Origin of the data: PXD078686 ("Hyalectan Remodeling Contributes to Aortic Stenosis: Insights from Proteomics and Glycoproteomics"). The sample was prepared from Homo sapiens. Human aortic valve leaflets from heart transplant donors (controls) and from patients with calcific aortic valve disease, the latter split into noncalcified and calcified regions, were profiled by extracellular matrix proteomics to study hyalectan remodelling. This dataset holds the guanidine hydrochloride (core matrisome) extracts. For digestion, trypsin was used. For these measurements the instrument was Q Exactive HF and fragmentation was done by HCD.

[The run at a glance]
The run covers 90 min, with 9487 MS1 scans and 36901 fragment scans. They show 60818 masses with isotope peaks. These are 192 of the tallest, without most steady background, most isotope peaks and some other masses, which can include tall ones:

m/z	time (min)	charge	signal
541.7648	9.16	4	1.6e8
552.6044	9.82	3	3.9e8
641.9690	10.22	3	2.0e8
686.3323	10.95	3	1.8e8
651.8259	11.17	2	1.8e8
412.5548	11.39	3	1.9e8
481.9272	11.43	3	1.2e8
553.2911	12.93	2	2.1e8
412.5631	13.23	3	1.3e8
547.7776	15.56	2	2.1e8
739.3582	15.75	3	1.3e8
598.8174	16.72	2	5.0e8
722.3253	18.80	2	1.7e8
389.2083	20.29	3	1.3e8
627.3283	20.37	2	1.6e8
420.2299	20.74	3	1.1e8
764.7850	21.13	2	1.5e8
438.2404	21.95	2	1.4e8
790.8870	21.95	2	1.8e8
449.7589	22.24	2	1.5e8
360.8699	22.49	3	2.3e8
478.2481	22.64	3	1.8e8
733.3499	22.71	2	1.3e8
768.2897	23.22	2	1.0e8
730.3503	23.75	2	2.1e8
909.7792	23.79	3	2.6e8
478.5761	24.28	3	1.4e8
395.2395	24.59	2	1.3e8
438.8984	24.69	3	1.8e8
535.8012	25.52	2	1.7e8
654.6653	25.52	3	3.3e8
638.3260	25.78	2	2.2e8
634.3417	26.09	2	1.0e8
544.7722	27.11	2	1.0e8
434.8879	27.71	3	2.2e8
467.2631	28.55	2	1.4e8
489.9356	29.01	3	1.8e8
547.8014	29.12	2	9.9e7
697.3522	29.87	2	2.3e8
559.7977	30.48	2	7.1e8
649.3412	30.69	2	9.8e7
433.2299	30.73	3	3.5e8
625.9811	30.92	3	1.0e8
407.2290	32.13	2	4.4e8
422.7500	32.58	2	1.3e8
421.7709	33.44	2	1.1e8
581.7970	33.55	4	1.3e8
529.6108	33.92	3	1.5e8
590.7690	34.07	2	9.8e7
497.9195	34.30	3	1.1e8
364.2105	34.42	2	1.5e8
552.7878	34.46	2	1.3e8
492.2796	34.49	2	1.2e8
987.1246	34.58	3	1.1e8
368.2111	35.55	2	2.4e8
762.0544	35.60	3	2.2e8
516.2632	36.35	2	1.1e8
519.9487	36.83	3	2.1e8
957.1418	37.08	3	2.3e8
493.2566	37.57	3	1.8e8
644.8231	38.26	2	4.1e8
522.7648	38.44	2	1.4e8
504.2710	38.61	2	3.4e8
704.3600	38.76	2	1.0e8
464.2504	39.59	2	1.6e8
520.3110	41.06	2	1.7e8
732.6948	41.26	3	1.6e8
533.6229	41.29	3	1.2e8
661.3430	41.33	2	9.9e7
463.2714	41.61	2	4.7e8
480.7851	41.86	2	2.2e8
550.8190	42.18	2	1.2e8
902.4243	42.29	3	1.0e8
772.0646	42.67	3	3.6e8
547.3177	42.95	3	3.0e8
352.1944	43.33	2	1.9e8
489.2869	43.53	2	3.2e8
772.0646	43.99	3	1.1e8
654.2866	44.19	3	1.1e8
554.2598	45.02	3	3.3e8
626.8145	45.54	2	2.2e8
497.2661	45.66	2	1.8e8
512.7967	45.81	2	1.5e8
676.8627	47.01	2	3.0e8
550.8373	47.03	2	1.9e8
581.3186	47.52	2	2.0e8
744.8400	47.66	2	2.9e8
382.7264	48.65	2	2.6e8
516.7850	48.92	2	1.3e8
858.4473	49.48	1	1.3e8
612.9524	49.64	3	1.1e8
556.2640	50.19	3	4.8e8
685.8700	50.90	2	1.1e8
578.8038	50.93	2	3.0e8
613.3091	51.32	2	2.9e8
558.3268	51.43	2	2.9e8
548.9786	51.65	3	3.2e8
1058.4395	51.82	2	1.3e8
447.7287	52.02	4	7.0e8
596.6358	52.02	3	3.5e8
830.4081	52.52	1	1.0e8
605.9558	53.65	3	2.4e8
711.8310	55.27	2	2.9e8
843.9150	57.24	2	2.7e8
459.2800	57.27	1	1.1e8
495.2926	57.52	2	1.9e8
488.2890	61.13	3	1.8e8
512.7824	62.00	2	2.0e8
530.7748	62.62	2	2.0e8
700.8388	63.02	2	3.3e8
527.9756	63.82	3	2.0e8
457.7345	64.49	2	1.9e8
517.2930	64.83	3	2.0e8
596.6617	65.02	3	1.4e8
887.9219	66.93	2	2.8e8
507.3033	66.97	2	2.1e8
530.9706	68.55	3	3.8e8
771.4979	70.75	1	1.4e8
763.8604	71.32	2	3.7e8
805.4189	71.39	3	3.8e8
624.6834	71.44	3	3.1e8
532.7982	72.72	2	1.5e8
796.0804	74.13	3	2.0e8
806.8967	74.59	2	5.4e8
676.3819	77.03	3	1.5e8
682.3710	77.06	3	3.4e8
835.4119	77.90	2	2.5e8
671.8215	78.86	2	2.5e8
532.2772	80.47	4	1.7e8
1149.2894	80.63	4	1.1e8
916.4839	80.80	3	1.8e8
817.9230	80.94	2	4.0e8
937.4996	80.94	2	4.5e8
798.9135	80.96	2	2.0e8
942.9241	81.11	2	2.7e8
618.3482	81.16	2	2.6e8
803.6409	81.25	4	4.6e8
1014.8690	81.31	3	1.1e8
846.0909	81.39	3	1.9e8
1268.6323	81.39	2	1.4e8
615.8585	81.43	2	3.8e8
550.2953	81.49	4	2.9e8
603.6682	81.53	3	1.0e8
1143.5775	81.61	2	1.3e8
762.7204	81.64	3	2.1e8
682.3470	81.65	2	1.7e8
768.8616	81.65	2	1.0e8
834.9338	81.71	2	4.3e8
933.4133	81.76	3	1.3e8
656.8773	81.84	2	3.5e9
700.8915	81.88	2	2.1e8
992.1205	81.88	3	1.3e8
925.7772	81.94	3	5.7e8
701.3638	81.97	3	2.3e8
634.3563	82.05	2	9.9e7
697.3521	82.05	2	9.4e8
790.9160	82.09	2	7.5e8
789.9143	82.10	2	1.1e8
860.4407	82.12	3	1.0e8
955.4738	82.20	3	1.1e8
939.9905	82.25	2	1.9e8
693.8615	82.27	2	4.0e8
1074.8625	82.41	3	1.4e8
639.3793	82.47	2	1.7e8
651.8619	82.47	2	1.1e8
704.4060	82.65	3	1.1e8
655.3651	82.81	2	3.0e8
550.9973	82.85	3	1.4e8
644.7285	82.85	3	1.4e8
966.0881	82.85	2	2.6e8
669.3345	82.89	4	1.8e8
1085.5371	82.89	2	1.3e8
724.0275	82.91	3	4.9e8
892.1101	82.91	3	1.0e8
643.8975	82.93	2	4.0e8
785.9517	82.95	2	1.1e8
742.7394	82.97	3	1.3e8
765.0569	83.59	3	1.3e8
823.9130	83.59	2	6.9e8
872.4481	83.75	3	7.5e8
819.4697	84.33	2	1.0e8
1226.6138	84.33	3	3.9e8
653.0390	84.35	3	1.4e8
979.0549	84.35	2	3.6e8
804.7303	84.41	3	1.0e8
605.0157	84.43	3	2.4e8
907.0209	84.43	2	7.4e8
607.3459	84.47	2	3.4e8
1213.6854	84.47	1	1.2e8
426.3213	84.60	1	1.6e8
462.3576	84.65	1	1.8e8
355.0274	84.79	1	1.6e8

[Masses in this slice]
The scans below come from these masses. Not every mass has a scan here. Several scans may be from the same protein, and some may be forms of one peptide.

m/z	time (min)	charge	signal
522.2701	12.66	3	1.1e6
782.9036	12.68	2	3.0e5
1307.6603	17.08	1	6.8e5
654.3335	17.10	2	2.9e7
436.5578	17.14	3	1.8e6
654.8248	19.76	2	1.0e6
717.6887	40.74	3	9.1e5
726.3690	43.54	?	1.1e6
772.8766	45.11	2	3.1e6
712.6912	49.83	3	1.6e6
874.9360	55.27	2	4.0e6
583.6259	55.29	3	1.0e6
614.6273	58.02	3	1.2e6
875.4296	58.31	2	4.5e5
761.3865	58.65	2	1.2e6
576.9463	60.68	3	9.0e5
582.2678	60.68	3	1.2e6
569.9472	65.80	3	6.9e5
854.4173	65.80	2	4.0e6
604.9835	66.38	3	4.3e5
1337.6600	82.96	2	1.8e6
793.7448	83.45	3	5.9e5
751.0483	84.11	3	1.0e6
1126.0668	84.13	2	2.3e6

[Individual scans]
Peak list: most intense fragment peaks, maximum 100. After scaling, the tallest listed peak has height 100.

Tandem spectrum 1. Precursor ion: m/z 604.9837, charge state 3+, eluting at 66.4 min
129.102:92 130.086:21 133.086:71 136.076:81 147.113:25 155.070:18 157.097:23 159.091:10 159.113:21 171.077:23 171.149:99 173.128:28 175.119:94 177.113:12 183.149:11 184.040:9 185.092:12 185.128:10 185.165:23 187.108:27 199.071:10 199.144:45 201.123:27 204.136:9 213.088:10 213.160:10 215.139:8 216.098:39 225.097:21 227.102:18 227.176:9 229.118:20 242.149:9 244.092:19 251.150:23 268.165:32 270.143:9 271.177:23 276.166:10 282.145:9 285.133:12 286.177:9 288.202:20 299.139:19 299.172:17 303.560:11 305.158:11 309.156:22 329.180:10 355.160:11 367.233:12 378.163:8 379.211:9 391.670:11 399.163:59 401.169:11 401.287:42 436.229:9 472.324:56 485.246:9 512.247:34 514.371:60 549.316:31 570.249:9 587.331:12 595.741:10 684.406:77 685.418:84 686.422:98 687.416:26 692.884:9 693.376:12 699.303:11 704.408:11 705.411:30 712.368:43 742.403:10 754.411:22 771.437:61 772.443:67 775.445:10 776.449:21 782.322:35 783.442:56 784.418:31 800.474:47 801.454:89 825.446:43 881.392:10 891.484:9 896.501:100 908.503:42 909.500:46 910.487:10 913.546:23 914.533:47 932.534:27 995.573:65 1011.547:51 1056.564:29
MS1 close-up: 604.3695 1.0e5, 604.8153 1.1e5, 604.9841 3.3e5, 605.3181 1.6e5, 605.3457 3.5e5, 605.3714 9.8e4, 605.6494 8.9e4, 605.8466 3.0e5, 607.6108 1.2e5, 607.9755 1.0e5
Matches:
1. SPEQQETVLDGN(deam)LIIR - very strong
Protein: Inter-alpha-trypsin inhibitor heavy chain H4 (ITIH4, Q14624)
Labelled peaks:
ion	m/z
y6+	686.42
y1+	175.12
y7+	801.45
y9-H2O+	995.57
y4+	514.37
y7-H2O+	783.44
y8+	914.53
y3+	401.29
b7-H2O+	782.32
y10-NH3++	549.32
y7-NH3+	784.42
a2+	157.10
y2-NH3+	271.18
y2+	288.20
b2+	185.09
internal LDGN(deam)	401.17
internal PEQ	355.16
b6+	699.30
b8-H2O+	881.39
b5+	570.25

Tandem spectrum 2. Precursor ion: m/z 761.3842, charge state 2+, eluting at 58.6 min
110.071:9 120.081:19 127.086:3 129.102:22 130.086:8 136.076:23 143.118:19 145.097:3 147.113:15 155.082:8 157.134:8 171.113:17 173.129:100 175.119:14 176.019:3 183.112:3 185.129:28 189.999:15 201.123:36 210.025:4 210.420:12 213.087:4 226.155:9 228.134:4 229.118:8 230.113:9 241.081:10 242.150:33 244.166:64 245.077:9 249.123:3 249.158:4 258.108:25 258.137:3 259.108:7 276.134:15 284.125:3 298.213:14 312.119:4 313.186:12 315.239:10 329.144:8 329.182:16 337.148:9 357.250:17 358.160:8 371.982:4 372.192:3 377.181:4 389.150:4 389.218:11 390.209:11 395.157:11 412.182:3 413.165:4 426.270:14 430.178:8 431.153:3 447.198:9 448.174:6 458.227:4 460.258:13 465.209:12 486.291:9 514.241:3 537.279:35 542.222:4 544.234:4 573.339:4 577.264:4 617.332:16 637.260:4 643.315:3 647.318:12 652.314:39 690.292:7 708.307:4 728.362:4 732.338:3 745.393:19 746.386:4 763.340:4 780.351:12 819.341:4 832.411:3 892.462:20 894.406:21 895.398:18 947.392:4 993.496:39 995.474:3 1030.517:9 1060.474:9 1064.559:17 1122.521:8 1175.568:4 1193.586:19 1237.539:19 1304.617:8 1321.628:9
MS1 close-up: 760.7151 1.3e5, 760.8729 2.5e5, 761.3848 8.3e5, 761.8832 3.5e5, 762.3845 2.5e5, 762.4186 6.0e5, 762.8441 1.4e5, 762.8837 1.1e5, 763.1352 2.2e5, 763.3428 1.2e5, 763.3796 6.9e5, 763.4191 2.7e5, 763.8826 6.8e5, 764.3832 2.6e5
Matches:
1. TVQEATFQMELPK - very strong
Protein: Inter-alpha-trypsin inhibitor heavy chain H4 (ITIH4, Q14624)
Labelled peaks:
ion	m/z
a2+	173.13
y2+	244.17
y11-H2O++	652.31
b2+	201.12
internal QE	258.11
y1-H2O+	129.10
y7+	892.46
y6+	745.39
imm F	120.08
y10+	1193.59
y3+	357.25
b3+	329.18
y5+	617.33
y1+	147.11
internal FQ	276.13
internal QE-CO	230.11
y2-H2O+	226.16
y4+	486.29
internal QEA	329.14
y1-NH3+	130.09
y11-NH3+	1304.62
internal VQ	228.13
b4+	458.23
internal TFQ	377.18
internal QME	389.15
y10-H2O+	1175.57
y6-NH3+	728.36
b2-H2O+	183.11
internal TF	249.12

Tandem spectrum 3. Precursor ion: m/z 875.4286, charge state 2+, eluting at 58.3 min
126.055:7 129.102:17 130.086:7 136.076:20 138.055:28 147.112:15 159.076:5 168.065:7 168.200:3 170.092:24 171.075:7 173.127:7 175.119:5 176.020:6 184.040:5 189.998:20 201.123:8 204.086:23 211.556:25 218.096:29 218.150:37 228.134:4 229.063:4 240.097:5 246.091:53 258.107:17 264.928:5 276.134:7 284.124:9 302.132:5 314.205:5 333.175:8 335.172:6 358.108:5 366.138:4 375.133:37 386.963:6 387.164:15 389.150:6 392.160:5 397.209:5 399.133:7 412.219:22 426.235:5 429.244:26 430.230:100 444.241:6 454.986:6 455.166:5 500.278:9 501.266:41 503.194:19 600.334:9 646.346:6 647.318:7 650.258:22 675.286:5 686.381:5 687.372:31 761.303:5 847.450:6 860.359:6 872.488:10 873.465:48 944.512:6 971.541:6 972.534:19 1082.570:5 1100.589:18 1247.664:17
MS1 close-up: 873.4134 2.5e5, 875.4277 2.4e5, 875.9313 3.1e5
Matches:
1. NMEQFQVSVSVAPN(deam)AK - very strong
Protein: Inter-alpha-trypsin inhibitor heavy chain H4 (ITIH4, Q14624)
Labelled peaks:
ion	m/z
y4+	430.23
b2+	246.09
y9+	873.47
y5+	501.27
y2+	218.15
b3+	375.13
y7+	687.37
a2+	218.10
b5+	650.26
y4-H2O+	412.22
b4+	503.19
y10+	972.53
y11+	1100.59
internal EQ	258.11
y1-H2O+	129.10
y12+	1247.66
y1+	147.11
y6+	600.33
internal APN(deam)	284.12
y3+	333.18
y2-NH3+	201.12
internal QF	276.13
y1-NH3+	130.09
b7-NH3+	860.36
internal MEQ	389.15
b3-NH3+	358.11
internal EQ-H2O	240.10
b2-NH3+	229.06
internal QV	228.13

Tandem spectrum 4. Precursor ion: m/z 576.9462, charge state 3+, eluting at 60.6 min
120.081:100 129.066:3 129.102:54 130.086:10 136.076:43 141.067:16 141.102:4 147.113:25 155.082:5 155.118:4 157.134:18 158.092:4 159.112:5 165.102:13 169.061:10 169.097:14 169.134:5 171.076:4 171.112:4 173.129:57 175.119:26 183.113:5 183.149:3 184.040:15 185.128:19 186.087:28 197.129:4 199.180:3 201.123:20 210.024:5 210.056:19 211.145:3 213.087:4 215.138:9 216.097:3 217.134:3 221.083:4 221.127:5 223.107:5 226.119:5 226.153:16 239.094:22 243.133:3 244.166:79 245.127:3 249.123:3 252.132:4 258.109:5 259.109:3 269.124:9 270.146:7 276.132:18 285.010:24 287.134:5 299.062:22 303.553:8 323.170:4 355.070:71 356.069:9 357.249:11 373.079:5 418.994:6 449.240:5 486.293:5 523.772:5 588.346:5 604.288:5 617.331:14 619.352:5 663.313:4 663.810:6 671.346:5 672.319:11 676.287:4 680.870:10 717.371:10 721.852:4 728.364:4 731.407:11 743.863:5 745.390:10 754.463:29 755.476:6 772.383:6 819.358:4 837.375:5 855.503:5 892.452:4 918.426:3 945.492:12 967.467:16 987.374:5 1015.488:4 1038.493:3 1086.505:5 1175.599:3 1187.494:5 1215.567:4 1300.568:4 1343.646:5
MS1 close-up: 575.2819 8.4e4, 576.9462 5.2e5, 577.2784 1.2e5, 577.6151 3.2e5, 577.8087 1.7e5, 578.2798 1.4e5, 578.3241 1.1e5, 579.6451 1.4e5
Matches: unidentified

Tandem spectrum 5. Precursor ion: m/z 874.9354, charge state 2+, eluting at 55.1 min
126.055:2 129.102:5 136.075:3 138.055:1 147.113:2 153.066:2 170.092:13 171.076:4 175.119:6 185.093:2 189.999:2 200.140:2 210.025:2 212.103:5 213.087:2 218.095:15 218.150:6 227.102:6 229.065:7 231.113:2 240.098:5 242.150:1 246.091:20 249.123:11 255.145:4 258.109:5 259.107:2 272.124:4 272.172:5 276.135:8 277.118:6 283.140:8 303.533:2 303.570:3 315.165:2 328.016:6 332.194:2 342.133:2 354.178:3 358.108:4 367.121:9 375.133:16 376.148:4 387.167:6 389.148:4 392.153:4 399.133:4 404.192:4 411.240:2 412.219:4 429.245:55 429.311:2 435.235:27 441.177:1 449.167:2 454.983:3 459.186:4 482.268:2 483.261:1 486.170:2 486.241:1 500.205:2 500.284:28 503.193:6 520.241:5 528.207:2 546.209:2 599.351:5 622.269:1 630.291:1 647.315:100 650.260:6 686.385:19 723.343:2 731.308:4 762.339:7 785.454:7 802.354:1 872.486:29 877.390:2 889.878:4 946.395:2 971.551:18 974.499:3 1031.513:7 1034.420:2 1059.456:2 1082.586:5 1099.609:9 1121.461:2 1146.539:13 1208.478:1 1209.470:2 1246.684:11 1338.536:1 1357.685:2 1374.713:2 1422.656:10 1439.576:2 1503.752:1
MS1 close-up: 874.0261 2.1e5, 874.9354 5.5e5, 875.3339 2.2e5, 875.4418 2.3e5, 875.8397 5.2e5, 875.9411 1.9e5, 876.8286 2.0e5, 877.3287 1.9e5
Compared with scan 3, the neutral mass is about 0.99 Da lighter. The peaks in common include scan 3's b2+, b3+, b4+, b5+, y1+ and y2+. Shifted by that mass: that scan's y3+ to 332.19, y4+ to 429.25, y5+ to 500.28, y6+ to 599.35, y7+ to 686.39.
Matches:
1. NMEQFQVSVSVAPNAK - very strong
Protein: Inter-alpha-trypsin inhibitor heavy chain H4 (ITIH4, Q14624)
Labelled peaks:
ion	m/z
y4+	429.25
y9+	872.49
y5+	500.28
b2+	246.09
y7+	686.39
y10+	971.55
b3+	375.13
a2+	218.10
y12+	1246.68
y11+	1099.61
internal QF	276.14
internal APN	283.14
y8+	785.45
b2-NH3+	229.07
b4+	503.19
y2+	218.15
b5+	650.26
internal EQ	258.11
internal PN	212.10
internal EQ-H2O	240.10
y11-NH3+	1082.59
y1-H2O+	129.10
y6+	599.35
y4-NH3+	412.22
internal QFQ	404.19
b3-NH3+	358.11
internal MEQ	389.15
internal APNA	354.18
y1+	147.11
b7+	877.39
b4-NH3+	486.17
b8-H2O+	946.40
y3+	332.19
y3-NH3+	315.17
y2-H2O+	200.14
a5+	622.27
y5-NH3+	483.26

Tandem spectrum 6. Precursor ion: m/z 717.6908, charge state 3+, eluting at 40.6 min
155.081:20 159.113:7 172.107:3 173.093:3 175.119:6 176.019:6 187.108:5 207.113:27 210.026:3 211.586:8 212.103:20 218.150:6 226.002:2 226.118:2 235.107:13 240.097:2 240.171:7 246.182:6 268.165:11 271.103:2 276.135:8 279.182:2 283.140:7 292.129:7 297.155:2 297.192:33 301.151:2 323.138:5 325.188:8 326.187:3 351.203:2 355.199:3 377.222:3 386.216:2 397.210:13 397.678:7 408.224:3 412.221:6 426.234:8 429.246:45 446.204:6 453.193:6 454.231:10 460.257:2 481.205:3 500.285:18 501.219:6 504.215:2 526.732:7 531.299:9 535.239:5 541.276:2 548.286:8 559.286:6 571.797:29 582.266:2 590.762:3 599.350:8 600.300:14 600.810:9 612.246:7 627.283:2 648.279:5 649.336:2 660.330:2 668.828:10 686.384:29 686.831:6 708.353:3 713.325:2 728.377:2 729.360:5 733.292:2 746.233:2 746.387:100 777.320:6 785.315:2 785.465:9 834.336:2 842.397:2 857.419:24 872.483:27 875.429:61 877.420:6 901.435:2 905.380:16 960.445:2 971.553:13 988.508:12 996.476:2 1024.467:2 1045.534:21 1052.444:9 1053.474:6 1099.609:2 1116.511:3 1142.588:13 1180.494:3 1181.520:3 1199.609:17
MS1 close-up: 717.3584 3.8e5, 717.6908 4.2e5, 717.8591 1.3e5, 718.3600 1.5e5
Against scan 5, the neutral mass is about 402.19 Da heavier. Shared peaks include that scan's y4+, y5+, y6+, y7+, y8+, y9+, y10+ and y11+. Shifted by that mass: that scan's b2+ to 648.28 (b6+ here), b3+ to 777.32 (b7+ here), b4+ to 905.38 (b8+ here), b5+ to 1052.44 (b9+ here).
Matches:
1. ATGRN(deam)M(ox)EQFQVSVSVAPNAK - very strong
Protein: Inter-alpha-trypsin inhibitor heavy chain H4 (ITIH4, Q14624)
Labelled peaks:
ion	m/z
y4+	429.25
y7+	686.38
y9+	872.48
b2-H2O+	155.08
b3-H2O+	212.10
y5+	500.29
b8+	905.38
y10+	971.55
internal VAP	268.17
y8+	785.47
b9+	1052.44
y6+	599.35
internal APN	283.14
b9++	526.73
b7+	777.32
b8++	453.19
y2+	218.15
y4-NH3+	412.22
b6+	648.28
b10+	1180.49
b10++	590.76
internal SVAP	355.20
b2+	173.09
b10-CH4SO+	1116.51
b4+	386.22
y18+++	660.33
b7-CH4SO+	713.33
b17-H2O++	901.44
y11+	1099.61

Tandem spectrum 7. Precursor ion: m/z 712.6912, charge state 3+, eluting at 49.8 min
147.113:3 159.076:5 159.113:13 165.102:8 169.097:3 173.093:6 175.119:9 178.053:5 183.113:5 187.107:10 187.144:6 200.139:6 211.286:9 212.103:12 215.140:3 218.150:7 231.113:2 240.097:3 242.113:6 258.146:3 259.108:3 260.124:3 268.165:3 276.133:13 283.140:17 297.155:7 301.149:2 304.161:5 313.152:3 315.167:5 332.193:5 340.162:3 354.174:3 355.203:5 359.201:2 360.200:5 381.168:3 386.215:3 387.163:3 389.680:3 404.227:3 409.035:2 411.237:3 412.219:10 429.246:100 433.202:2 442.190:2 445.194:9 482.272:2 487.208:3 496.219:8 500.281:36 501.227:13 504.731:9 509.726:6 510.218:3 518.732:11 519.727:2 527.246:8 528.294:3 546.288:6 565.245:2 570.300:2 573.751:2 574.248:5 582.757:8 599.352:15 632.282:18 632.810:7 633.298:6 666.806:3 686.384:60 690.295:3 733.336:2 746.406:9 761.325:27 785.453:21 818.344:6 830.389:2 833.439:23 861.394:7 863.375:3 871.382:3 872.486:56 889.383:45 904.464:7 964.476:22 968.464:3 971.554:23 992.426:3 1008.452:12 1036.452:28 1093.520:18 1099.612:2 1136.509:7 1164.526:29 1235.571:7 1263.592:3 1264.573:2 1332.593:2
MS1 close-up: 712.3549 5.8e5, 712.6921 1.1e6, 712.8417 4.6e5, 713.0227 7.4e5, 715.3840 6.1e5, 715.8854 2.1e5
Matches:
1. ATGRN(deam)MEQFQVSVSVAPNAK picked at isotope +1 - strong
Protein: Inter-alpha-trypsin inhibitor heavy chain H4 (ITIH4, Q14624)
Labelled peaks:
ion	m/z
y4+	429.25
y7+	686.38
y9+	872.49
b8+	889.38
y5+	500.28
b9+	1036.45
b7+	761.33
y10+	971.55
y8+	785.45
b6+	632.28
internal APN	283.14
y6+	599.35
internal QF	276.13
internal VS-CO	159.11
a9+	1008.45
b3-H2O+	212.10
b9++	518.73
internal VS	187.11
y4-NH3+	412.22
b8++	445.19
b10++	582.76
y2+	218.15
a8+	861.39
b2+	173.09
b9-H2O++	509.73
y2-H2O+	200.14
y3+	332.19
internal TG	159.08
b10-NH3++	574.25
y3-NH3+	315.17
y1+	147.11
internal SVA	258.15
y4-H2O+	411.24
b4+	386.22
b12-H2O++	666.81
internal VAP	268.17
internal AP	169.10
b9-NH3++	510.22
b7++	381.17
b10-H2O++	573.75
b12-H2O+	1332.59
y11+	1099.61

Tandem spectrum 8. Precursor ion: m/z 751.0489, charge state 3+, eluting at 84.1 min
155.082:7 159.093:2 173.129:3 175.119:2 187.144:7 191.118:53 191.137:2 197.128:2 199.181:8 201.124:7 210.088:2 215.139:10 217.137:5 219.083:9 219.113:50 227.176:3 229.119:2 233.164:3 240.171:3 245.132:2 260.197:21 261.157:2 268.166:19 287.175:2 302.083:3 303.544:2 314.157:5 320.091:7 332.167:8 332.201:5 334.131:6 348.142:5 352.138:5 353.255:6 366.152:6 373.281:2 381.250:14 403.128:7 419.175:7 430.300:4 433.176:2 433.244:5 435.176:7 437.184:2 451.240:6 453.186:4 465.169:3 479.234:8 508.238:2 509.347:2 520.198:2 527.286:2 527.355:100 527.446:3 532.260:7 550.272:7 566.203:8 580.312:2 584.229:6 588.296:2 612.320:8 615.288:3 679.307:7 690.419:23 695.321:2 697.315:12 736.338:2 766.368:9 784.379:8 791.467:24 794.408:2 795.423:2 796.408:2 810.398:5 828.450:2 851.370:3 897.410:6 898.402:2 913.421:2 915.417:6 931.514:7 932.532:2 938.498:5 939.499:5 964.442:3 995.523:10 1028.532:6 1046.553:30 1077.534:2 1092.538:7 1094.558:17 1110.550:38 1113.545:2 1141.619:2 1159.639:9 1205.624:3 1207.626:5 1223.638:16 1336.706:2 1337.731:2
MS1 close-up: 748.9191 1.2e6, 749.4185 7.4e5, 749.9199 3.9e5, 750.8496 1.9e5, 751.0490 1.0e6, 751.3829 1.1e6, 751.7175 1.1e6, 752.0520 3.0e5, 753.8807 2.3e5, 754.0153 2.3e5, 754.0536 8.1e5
Matches:
1. AFITN(deam)FSMIIDGM(ox)TYPGIIK picked at isotope +2 - strong
Protein: Inter-alpha-trypsin inhibitor heavy chain H4 (ITIH4, Q14624)
Labelled peaks:
ion	m/z
y5+	527.36
a2+	191.12
b2+	219.11
y10+	1110.55
y10-CH4SO+	1046.55
y7+	791.47
y6+	690.42
y2+	260.20
internal PGI	268.17
y11+	1223.64
internal PGII	381.25
y9+	995.52
internal IT	215.14
y11-CH4SO+	1159.64
internal FSMI	479.23
internal II-CO	199.18
y11++	612.32
internal PG	155.08
internal ID-CO	201.12
internal DGM(ox)	320.09
y3++	187.14
y10-H2O+	1092.54
b4+	433.24
internal MI-CO	217.14
b3+	332.20
y8+ isotope	939.50
y8+	938.50
y4+	430.30
y11-H2O+	1205.62
internal FI-CO	233.16
internal II	227.18
internal IT-H2O	197.13
internal FI	261.16
internal MI	245.13
internal ID	229.12
b8+	913.42
internal IDGM(ox)	433.18
y3+	373.28

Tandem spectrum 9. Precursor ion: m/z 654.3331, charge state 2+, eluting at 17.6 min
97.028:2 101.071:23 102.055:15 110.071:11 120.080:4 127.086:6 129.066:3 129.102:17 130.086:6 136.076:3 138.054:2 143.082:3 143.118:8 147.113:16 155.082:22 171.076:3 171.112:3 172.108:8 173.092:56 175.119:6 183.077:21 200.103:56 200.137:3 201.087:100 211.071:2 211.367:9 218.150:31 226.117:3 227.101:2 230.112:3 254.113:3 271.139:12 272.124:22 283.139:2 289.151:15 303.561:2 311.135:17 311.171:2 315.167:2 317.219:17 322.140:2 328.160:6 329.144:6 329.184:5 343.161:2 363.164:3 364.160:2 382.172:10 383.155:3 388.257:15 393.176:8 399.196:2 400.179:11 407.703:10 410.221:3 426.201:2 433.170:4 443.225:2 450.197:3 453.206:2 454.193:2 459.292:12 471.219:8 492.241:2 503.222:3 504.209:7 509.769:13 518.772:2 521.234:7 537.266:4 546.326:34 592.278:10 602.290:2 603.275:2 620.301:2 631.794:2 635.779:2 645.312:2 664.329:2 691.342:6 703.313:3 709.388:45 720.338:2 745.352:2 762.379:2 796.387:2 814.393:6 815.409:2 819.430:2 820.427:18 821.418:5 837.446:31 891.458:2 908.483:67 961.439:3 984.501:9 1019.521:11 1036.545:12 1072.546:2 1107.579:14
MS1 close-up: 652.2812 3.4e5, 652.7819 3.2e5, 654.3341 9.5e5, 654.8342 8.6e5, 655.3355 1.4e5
Matches:
1. AEAQAQYSAAVAK - very strong
Protein: Inter-alpha-trypsin inhibitor heavy chain H4 (ITIH4, Q14624)
Labelled peaks:
ion	m/z
b2+	201.09
y9+	908.48
internal AQ	200.10
a2+	173.09
y7+	709.39
y6+	546.33
y2+	218.15
y8+	837.45
imm Q	101.07
b3+	272.12
b2-H2O+	183.08
y8-NH3+	820.43
internal EAQ-H2O	311.14
y3+	317.22
y1-H2O+	129.10
y1+	147.11
y4+	388.26
imm E	102.06
y11+	1107.58
y10-H2O++	509.77
y5+	459.29
y10+	1036.55
internal AQA	271.14
y10-NH3+	1019.52
b4+	400.18
b4-H2O+	382.17
internal YSAA	393.18
internal AQ-CO	172.11
internal AV-CO	143.12
b5+	471.22
y1-NH3+	130.09
internal EAQ	329.14
internal QAQ	328.16
internal SAAV	329.18
imm Y	136.08
internal AQYS	450.20
internal AA	143.08
internal AV	171.11
internal SAA	230.11
y8-H2O++	410.22
internal AQY	363.16
b4-NH3+	383.16
b3-H2O+	254.11
y8-H2O+	819.43
b5-NH3+	454.19
y10++	518.77
internal YSA	322.14
internal AQAQ	399.20
y9-NH3+	891.46
b5-H2O+	453.21
a5+	443.23

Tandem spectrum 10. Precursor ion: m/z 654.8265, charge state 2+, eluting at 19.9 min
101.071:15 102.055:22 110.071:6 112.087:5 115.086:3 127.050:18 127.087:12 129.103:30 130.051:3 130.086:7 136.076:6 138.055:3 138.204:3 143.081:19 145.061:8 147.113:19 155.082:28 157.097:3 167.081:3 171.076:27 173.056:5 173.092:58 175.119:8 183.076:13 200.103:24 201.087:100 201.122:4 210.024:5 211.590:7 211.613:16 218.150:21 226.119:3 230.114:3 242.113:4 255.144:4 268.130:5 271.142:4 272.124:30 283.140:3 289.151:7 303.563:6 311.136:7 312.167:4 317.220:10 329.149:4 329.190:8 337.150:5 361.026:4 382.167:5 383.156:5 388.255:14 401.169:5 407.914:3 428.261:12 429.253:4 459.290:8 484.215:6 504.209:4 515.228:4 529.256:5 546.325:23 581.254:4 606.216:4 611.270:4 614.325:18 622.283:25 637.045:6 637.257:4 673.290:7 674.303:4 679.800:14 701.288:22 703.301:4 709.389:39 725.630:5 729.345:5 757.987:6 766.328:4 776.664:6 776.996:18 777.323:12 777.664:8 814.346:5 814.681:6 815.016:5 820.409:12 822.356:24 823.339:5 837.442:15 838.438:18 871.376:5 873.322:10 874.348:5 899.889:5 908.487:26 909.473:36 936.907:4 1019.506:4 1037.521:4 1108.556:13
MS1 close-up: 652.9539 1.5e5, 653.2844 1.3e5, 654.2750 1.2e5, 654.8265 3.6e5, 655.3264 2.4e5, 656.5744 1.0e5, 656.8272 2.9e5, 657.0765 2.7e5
Relative to scan 9, this peptide measures about 0.99 Da heavier. The peaks in common include that scan's y2+, y3+, y4+, y5+, y6+, y7+, y8+ and y9+. Shifted by that mass: scan 9's b4+ to 401.17, y10+ to 1037.52, y11+ to 1108.56.
Matches:
1. AEAQ(deam)AQYSAAVAK - strong
Protein: Inter-alpha-trypsin inhibitor heavy chain H4 (ITIH4, Q14624)
Labelled peaks:
ion	m/z
b2+	201.09
a2+	173.09
y7+	709.39
b3+	272.12
y1-H2O+	129.10
y9+	908.49
y6+	546.33
imm E	102.06
y2+	218.15
y1+	147.11
imm Q	101.07
y8+	837.44
y4+	388.26
y11+	1108.56
b2-H2O+	183.08
y8-NH3+	820.41
y3+	317.22
y5+	459.29
y1-NH3+	130.09
imm Y	136.08
b4-H2O+	383.16
b4+	401.17
y10-H2O+	1019.51
y10+	1037.52
y2-NH3+	201.12
internal SAA	230.11

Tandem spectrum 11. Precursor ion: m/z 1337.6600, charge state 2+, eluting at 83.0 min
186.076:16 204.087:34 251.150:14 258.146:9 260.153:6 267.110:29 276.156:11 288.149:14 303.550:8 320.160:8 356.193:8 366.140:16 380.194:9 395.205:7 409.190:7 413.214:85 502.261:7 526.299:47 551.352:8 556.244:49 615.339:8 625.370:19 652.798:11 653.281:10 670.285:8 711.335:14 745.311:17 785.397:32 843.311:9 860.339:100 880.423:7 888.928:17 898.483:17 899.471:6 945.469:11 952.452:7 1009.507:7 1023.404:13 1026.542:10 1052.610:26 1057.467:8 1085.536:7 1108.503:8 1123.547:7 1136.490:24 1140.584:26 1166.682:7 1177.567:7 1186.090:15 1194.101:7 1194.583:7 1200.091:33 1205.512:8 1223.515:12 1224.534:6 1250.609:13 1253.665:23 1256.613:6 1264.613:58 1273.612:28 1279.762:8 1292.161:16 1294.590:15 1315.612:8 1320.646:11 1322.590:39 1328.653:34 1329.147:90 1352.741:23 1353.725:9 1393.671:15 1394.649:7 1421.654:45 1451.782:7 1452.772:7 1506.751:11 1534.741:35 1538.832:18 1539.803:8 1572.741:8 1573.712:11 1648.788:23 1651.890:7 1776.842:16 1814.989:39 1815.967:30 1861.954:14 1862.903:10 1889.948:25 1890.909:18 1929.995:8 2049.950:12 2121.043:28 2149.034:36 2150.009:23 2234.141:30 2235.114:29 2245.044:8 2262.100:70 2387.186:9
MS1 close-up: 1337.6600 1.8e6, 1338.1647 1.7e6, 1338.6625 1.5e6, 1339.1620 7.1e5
Matches:
1. RMPC(cam)AEDYLSVVLNQLC(cam)VLHEK - very strong
Protein: Albumin (ALB, P02768)
Labelled peaks:
ion	m/z
b7+	860.34
precursor-NH3++	1329.15
y3+	413.21
b19+	2262.10
b21++	1264.61
y4+	526.30
b12+	1421.65
y15+	1814.99
b11+	1322.59
b18+	2149.03
b13+	1534.74
precursor-H2O++	1328.65
b20++	1200.09
y6+	785.40
internal HE	267.11
a18+	2121.04
y9+	1140.58
b16+	1889.95
b9+	1136.49
y11+	1352.74
b14+	1648.79
y10+	1253.67
y5+	625.37
y13+	1538.83
b15++	888.93
b6+	745.31
y7+	898.48
b15+	1776.84
a12+	1393.67
a11+	1294.59
b12++	711.34
internal LH	251.15
b2+	288.15
b8+	1023.40
y21-H2O++	1250.61
b10+	1223.52
b17+	2049.95
a13+	1506.75
y2+	276.16
b11-H2O++	652.80
b16++	945.47
b11-NH3++	653.28
y8+	1026.54
internal LHE	380.19
y20+	2387.19
y2-H2O+	258.15
b7-NH3+	843.31
b10-H2O+	1205.51
internal LNQ	356.19
y16+	1930.00
b15-NH3++	880.42
y9-NH3+	1123.55
y3-H2O+	395.21
y20++	1194.10
y8-NH3+	1009.51
a2+	260.15
y15-NH3++	899.47

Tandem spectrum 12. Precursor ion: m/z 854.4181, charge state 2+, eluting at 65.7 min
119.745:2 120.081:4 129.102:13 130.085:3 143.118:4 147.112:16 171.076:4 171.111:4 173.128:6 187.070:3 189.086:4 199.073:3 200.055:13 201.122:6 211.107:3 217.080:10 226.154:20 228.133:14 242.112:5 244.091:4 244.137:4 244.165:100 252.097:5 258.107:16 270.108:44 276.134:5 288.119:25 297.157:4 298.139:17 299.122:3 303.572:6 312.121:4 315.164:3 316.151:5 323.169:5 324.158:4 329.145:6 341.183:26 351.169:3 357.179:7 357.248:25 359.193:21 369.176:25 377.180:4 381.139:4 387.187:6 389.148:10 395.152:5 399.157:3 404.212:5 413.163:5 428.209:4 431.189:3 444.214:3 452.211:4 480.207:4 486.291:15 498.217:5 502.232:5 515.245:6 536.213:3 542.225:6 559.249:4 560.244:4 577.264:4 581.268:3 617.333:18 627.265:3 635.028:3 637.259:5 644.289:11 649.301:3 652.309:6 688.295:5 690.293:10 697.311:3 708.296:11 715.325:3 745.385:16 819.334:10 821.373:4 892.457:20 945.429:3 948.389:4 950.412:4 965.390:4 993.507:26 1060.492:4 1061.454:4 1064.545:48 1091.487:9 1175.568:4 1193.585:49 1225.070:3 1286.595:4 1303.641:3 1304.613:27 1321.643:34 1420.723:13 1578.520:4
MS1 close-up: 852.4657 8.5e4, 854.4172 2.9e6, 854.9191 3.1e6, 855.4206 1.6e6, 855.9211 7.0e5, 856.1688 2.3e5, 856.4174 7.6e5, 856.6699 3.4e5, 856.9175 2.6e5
Compared with scan 2, this peptide measures about 186.07 Da heavier. Shared peaks include scan 2's y1+, y2+, y3+, y4+, y5+, y6+, y7+ and y10+. Moved by the same mass: scan 2's b2+ to 387.19 (b4+ here), b3+ to 515.25 (b5+ here), b4+ to 644.29 (b6+ here).
Matches:
1. AN(deam)TVQEATFQMELPK - very strong
Protein: Inter-alpha-trypsin inhibitor heavy chain H4 (ITIH4, Q14624)
Labelled peaks:
ion	m/z
y2+	244.17
y10+	1193.59
y9+	1064.55
b3-H2O+	270.11
y11+	1321.64
y11-NH3+	1304.61
y8+	993.51
y3+	357.25
b3+	288.12
b4-H2O+	369.18
a4+	359.19
y7+	892.46
y2-H2O+	226.15
y5+	617.33
internal N(deam)TV-H2O	298.14
y6+	745.39
y1+	147.11
internal QE	258.11
y4+	486.29
internal VQ	228.13
y1-H2O+	129.10
y12+	1420.72
b6+	644.29
internal QME	389.15
internal N(deam)T	217.08
internal VQE	357.18
b4+	387.19
internal TV-CO	173.13
internal TV	201.12
internal QEA	329.15
b5+	515.25
internal N(deam)TV	316.15
internal FQ	276.13
b5-NH3+	498.22
internal QMEL	502.23
internal TFQ	377.18
internal N(deam)T-CO	189.09
y10-H2O+	1175.57
imm F	120.08
y11-H2O+	1303.64
internal FQME	536.21
b9-H2O+	945.43
b2+	187.07
y1-NH3+	130.09
internal N(deam)T-H2O	199.07
b7+	715.33
b7-H2O+	697.31
b6-NH3+	627.27

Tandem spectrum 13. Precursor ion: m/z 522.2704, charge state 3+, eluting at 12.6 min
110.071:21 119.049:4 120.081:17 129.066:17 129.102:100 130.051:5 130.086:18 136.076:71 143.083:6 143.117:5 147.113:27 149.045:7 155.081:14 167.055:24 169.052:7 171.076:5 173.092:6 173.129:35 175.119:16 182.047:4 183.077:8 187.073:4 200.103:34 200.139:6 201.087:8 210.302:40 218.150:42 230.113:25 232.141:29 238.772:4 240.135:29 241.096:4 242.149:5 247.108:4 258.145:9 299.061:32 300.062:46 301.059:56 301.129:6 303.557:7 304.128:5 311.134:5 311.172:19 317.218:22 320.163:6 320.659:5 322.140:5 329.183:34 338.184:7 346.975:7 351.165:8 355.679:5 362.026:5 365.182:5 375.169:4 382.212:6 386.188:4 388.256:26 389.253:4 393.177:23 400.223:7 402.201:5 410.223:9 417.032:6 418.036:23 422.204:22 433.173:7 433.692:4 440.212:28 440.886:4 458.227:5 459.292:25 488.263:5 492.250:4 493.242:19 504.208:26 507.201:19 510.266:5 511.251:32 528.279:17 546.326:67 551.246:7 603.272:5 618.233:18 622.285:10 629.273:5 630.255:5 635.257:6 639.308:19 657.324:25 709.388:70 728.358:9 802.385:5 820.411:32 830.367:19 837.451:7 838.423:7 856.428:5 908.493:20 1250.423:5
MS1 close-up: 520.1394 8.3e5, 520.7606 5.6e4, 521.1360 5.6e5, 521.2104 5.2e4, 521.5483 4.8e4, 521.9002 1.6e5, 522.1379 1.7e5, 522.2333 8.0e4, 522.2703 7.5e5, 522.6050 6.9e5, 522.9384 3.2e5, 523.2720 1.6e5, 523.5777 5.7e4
Compared with scan 9, this peptide measures about 257.14 Da heavier. Recurring here: scan 9's y2+, y3+, y4+, y5+, y6+, y7+, y8+ and y9+. Moved by the same mass: that scan's b2+ to 458.23 (b4+ here), b4+ to 657.32 (b6+ here), b5+ to 728.36 (b7+ here).
Matches:
1. EKAEAQAQYSAAVAK - very strong
Protein: Inter-alpha-trypsin inhibitor heavy chain H4 (ITIH4, Q14624)
Labelled peaks:
ion	m/z
y1-H2O+	129.10
imm Y	136.08
y7+	709.39
y6+	546.33
y2+	218.15
internal AQ	200.10
b3+	329.18
y8-NH3+	820.41
b5-H2O+	511.25
b2-H2O+	240.14
b4-H2O+	440.21
y1+	147.11
y4+	388.26
internal SAA	230.11
b6+	657.32
y5+	459.29
internal YSAA	393.18
y3+	317.22
y9+	908.49
b6-H2O+	639.31
b3-H2O+	311.17
y1-NH3+	130.09
b7+	728.36
y8-H2O++	410.22
b2+	258.15
internal AE-H2O	183.08
internal AE	201.09
y8+	837.45
internal AE-CO	173.09
y2-H2O+	200.14
b6-H2O++	320.16
internal AA	143.08
y10-NH3++	510.27
internal YSA-H2O	304.13
internal YSA	322.14
b4+	458.23
b7-H2O++	355.68
internal AAV	242.15

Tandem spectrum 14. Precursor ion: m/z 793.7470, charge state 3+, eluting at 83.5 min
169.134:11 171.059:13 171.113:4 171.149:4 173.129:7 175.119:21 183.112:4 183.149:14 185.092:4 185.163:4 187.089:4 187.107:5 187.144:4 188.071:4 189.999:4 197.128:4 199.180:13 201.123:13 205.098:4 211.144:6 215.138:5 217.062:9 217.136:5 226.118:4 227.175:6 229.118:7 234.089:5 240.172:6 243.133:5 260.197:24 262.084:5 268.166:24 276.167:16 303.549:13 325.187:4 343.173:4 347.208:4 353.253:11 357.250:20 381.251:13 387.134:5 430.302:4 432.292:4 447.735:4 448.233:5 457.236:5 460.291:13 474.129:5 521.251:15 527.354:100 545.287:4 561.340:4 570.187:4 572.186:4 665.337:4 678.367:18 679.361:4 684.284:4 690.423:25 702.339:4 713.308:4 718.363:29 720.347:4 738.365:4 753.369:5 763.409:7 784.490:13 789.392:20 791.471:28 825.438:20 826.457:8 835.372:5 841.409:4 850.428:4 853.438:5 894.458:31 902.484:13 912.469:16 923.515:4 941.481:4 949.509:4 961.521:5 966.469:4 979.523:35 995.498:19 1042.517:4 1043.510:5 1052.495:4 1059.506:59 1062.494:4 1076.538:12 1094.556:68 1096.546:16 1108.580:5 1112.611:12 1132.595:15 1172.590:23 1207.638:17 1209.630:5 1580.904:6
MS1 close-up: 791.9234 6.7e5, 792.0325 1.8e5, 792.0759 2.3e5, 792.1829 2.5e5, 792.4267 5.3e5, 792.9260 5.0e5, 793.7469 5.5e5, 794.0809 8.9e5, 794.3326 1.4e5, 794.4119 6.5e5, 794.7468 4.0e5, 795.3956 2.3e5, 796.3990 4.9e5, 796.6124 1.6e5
Matches:
1. KAFITN(deam)FSM(ox)IIDGMTYPGIIK picked at isotope +2 - strong
Protein: Inter-alpha-trypsin inhibitor heavy chain H4 (ITIH4, Q14624)
Labelled peaks:
ion	m/z
y5+	527.35
y10+	1094.56
y9+	979.52
y7+	791.47
y6+	690.42
internal PGI	268.17
y2+	260.20
y11+	1207.64
b4+	460.29
internal PGII	381.25
y10-H2O+	1076.54
y9-H2O+	961.52
b3+	347.21
b2-NH3+	183.11
y3++	187.14
y4+	430.30
b5+	561.34

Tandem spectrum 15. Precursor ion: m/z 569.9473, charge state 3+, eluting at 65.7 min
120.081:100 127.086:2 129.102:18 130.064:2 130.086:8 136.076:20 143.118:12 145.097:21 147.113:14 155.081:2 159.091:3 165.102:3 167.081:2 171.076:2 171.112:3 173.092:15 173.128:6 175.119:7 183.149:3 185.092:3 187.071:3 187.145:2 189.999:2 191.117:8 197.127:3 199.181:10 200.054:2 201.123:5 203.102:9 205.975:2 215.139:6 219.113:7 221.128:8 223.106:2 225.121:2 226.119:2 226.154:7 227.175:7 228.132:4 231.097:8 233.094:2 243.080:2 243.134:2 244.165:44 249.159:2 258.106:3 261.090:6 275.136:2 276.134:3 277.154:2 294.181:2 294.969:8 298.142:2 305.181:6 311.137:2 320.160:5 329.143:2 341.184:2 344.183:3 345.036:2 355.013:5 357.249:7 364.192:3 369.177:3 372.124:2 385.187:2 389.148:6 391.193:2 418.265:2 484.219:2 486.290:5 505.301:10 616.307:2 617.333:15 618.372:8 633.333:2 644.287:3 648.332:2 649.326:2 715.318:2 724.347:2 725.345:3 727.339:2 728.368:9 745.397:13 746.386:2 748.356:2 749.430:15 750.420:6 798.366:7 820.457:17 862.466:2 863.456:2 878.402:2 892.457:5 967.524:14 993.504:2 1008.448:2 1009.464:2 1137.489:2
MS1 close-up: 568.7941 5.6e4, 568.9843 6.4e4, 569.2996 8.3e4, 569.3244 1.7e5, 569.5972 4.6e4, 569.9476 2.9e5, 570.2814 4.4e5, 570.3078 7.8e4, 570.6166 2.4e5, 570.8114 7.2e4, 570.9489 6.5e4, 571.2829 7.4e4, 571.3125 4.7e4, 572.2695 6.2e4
Same neutral mass as scan 12, at another charge and at about the same time. Recurring here: scan 12's y1+, y2+, y3+, y4+, y5+, y6+, y7+ and y8+.
Matches:
1. AN(deam)TVQEATFQMELPK - very strong
Protein: Inter-alpha-trypsin inhibitor heavy chain H4 (ITIH4, Q14624)
Labelled peaks:
ion	m/z
imm F	120.08
y2+	244.17
y1-H2O+	129.10
y5+	617.33
y1+	147.11
y6+	745.40
y6-NH3+	728.37
y1-NH3+	130.09
y3+	357.25
b8-H2O+	798.37
y2-H2O+	226.15
internal QME	389.15
y4+	486.29
internal ATF	320.16
y7+	892.46
b6+	644.29
y6-H2O++	364.19
b4-H2O+	369.18
b2+	187.07
internal QEA	329.14
y8+	993.50
internal QEA-H2O	311.14
b7+	715.32

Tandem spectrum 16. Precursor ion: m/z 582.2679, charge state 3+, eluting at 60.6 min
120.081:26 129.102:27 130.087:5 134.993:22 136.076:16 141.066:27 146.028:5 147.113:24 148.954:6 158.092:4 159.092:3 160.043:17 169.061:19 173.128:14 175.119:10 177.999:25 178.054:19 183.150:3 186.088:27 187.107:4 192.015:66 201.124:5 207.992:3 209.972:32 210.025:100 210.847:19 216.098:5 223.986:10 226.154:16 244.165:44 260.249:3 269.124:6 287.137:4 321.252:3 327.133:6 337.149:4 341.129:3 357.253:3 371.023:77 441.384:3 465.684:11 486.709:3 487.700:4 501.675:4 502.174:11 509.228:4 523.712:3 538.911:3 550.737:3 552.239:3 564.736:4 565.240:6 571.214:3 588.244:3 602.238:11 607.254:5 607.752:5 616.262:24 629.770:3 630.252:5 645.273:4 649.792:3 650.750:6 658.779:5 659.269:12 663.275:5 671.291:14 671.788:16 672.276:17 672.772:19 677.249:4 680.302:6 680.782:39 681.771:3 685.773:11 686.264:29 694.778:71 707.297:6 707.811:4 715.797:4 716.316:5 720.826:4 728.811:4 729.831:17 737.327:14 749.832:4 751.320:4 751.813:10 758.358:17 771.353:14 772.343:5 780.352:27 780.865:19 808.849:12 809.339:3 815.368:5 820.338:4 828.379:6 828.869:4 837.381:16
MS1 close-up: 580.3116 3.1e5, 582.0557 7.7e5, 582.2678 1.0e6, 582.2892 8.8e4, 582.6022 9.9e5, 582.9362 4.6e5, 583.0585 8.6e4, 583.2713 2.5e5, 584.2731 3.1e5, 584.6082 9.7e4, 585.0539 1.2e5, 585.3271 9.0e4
Against scan 12, this peptide measures about 36.96 Da heavier. Shared peaks include that scan's y1+, y2+ and y3+.
Matches:
1. ANTVQEATFQMELPK, carrying a calcium ion in place of two protons (+37.947 Da) at an undetermined site - strong
Protein: Inter-alpha-trypsin inhibitor heavy chain H4 (ITIH4, Q14624)
Labelled peaks:
ion	m/z
y2+	244.17
y1-H2O+	129.10
y13++	780.35
b2+	186.09
imm F	120.08
y1+	147.11
y10++	616.26
b2-NH3+	169.06
y12++	729.83
y2-H2O+	226.15
y11-NH3++	671.79
y14++	837.38
y13-H2O++	771.35
y11-H2O++	671.29
y14-H2O++	828.38
b3-H2O+	269.12
y11++	680.30
y10-NH3++	607.75
y1-NH3+	130.09
y10-H2O++	607.25
b3+	287.14
y14-NH3++	828.87
a2+	158.09
y12-H2O++	720.83
y3+	357.25

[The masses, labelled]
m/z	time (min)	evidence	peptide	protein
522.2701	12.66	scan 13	EKAEAQAQYSAAVAK	ITIH4
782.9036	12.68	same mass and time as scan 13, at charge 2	EKAEAQAQYSAAVAK	ITIH4
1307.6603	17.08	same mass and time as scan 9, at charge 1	AEAQAQYSAAVAK	ITIH4
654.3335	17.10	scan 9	AEAQAQYSAAVAK	ITIH4
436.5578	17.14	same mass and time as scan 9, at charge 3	AEAQAQYSAAVAK	ITIH4
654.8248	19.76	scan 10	AEAQ(deam)AQYSAAVAK	ITIH4
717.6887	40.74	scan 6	ATGRN(deam)M(ox)EQFQVSVSVAPNAK	ITIH4
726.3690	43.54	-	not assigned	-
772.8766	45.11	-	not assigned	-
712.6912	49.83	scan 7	ATGRN(deam)MEQFQVSVSVAPNAK picked at isotope +1	ITIH4
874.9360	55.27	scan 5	NMEQFQVSVSVAPNAK	ITIH4
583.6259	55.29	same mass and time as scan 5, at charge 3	NMEQFQVSVSVAPNAK	ITIH4
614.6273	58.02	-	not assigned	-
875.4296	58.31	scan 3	NMEQFQVSVSVAPN(deam)AK	ITIH4
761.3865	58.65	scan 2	TVQEATFQMELPK	ITIH4
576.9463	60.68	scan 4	not assigned	-
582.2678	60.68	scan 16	ANTVQEATFQMELPK with a calcium ion in place of two protons (+37.947 Da) (unlocalised)	ITIH4
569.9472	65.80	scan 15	AN(deam)TVQEATFQMELPK	ITIH4
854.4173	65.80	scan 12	AN(deam)TVQEATFQMELPK	ITIH4
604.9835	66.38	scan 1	SPEQQETVLDGN(deam)LIIR	ITIH4
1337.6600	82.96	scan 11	RMPC(cam)AEDYLSVVLNQLC(cam)VLHEK	ALB
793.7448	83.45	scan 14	KAFITN(deam)FSM(ox)IIDGMTYPGIIK picked at isotope +2	ITIH4
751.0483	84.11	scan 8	AFITN(deam)FSMIIDGM(ox)TYPGIIK picked at isotope +2	ITIH4
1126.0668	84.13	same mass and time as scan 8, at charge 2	AFITN(deam)FSMIIDGM(ox)TYPGIIK picked at isotope +2	ITIH4

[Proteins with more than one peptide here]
- Scans 1, 2, 3, 5, 6, 7, 8, 9, 10, 12, 13, 14, 15 and 16: 9 peptides of Inter-alpha-trypsin inhibitor heavy chain H4 (ITIH4, Q14624). These scans cover residues 61-111, 120-139 and 225-240 of its 930 residues.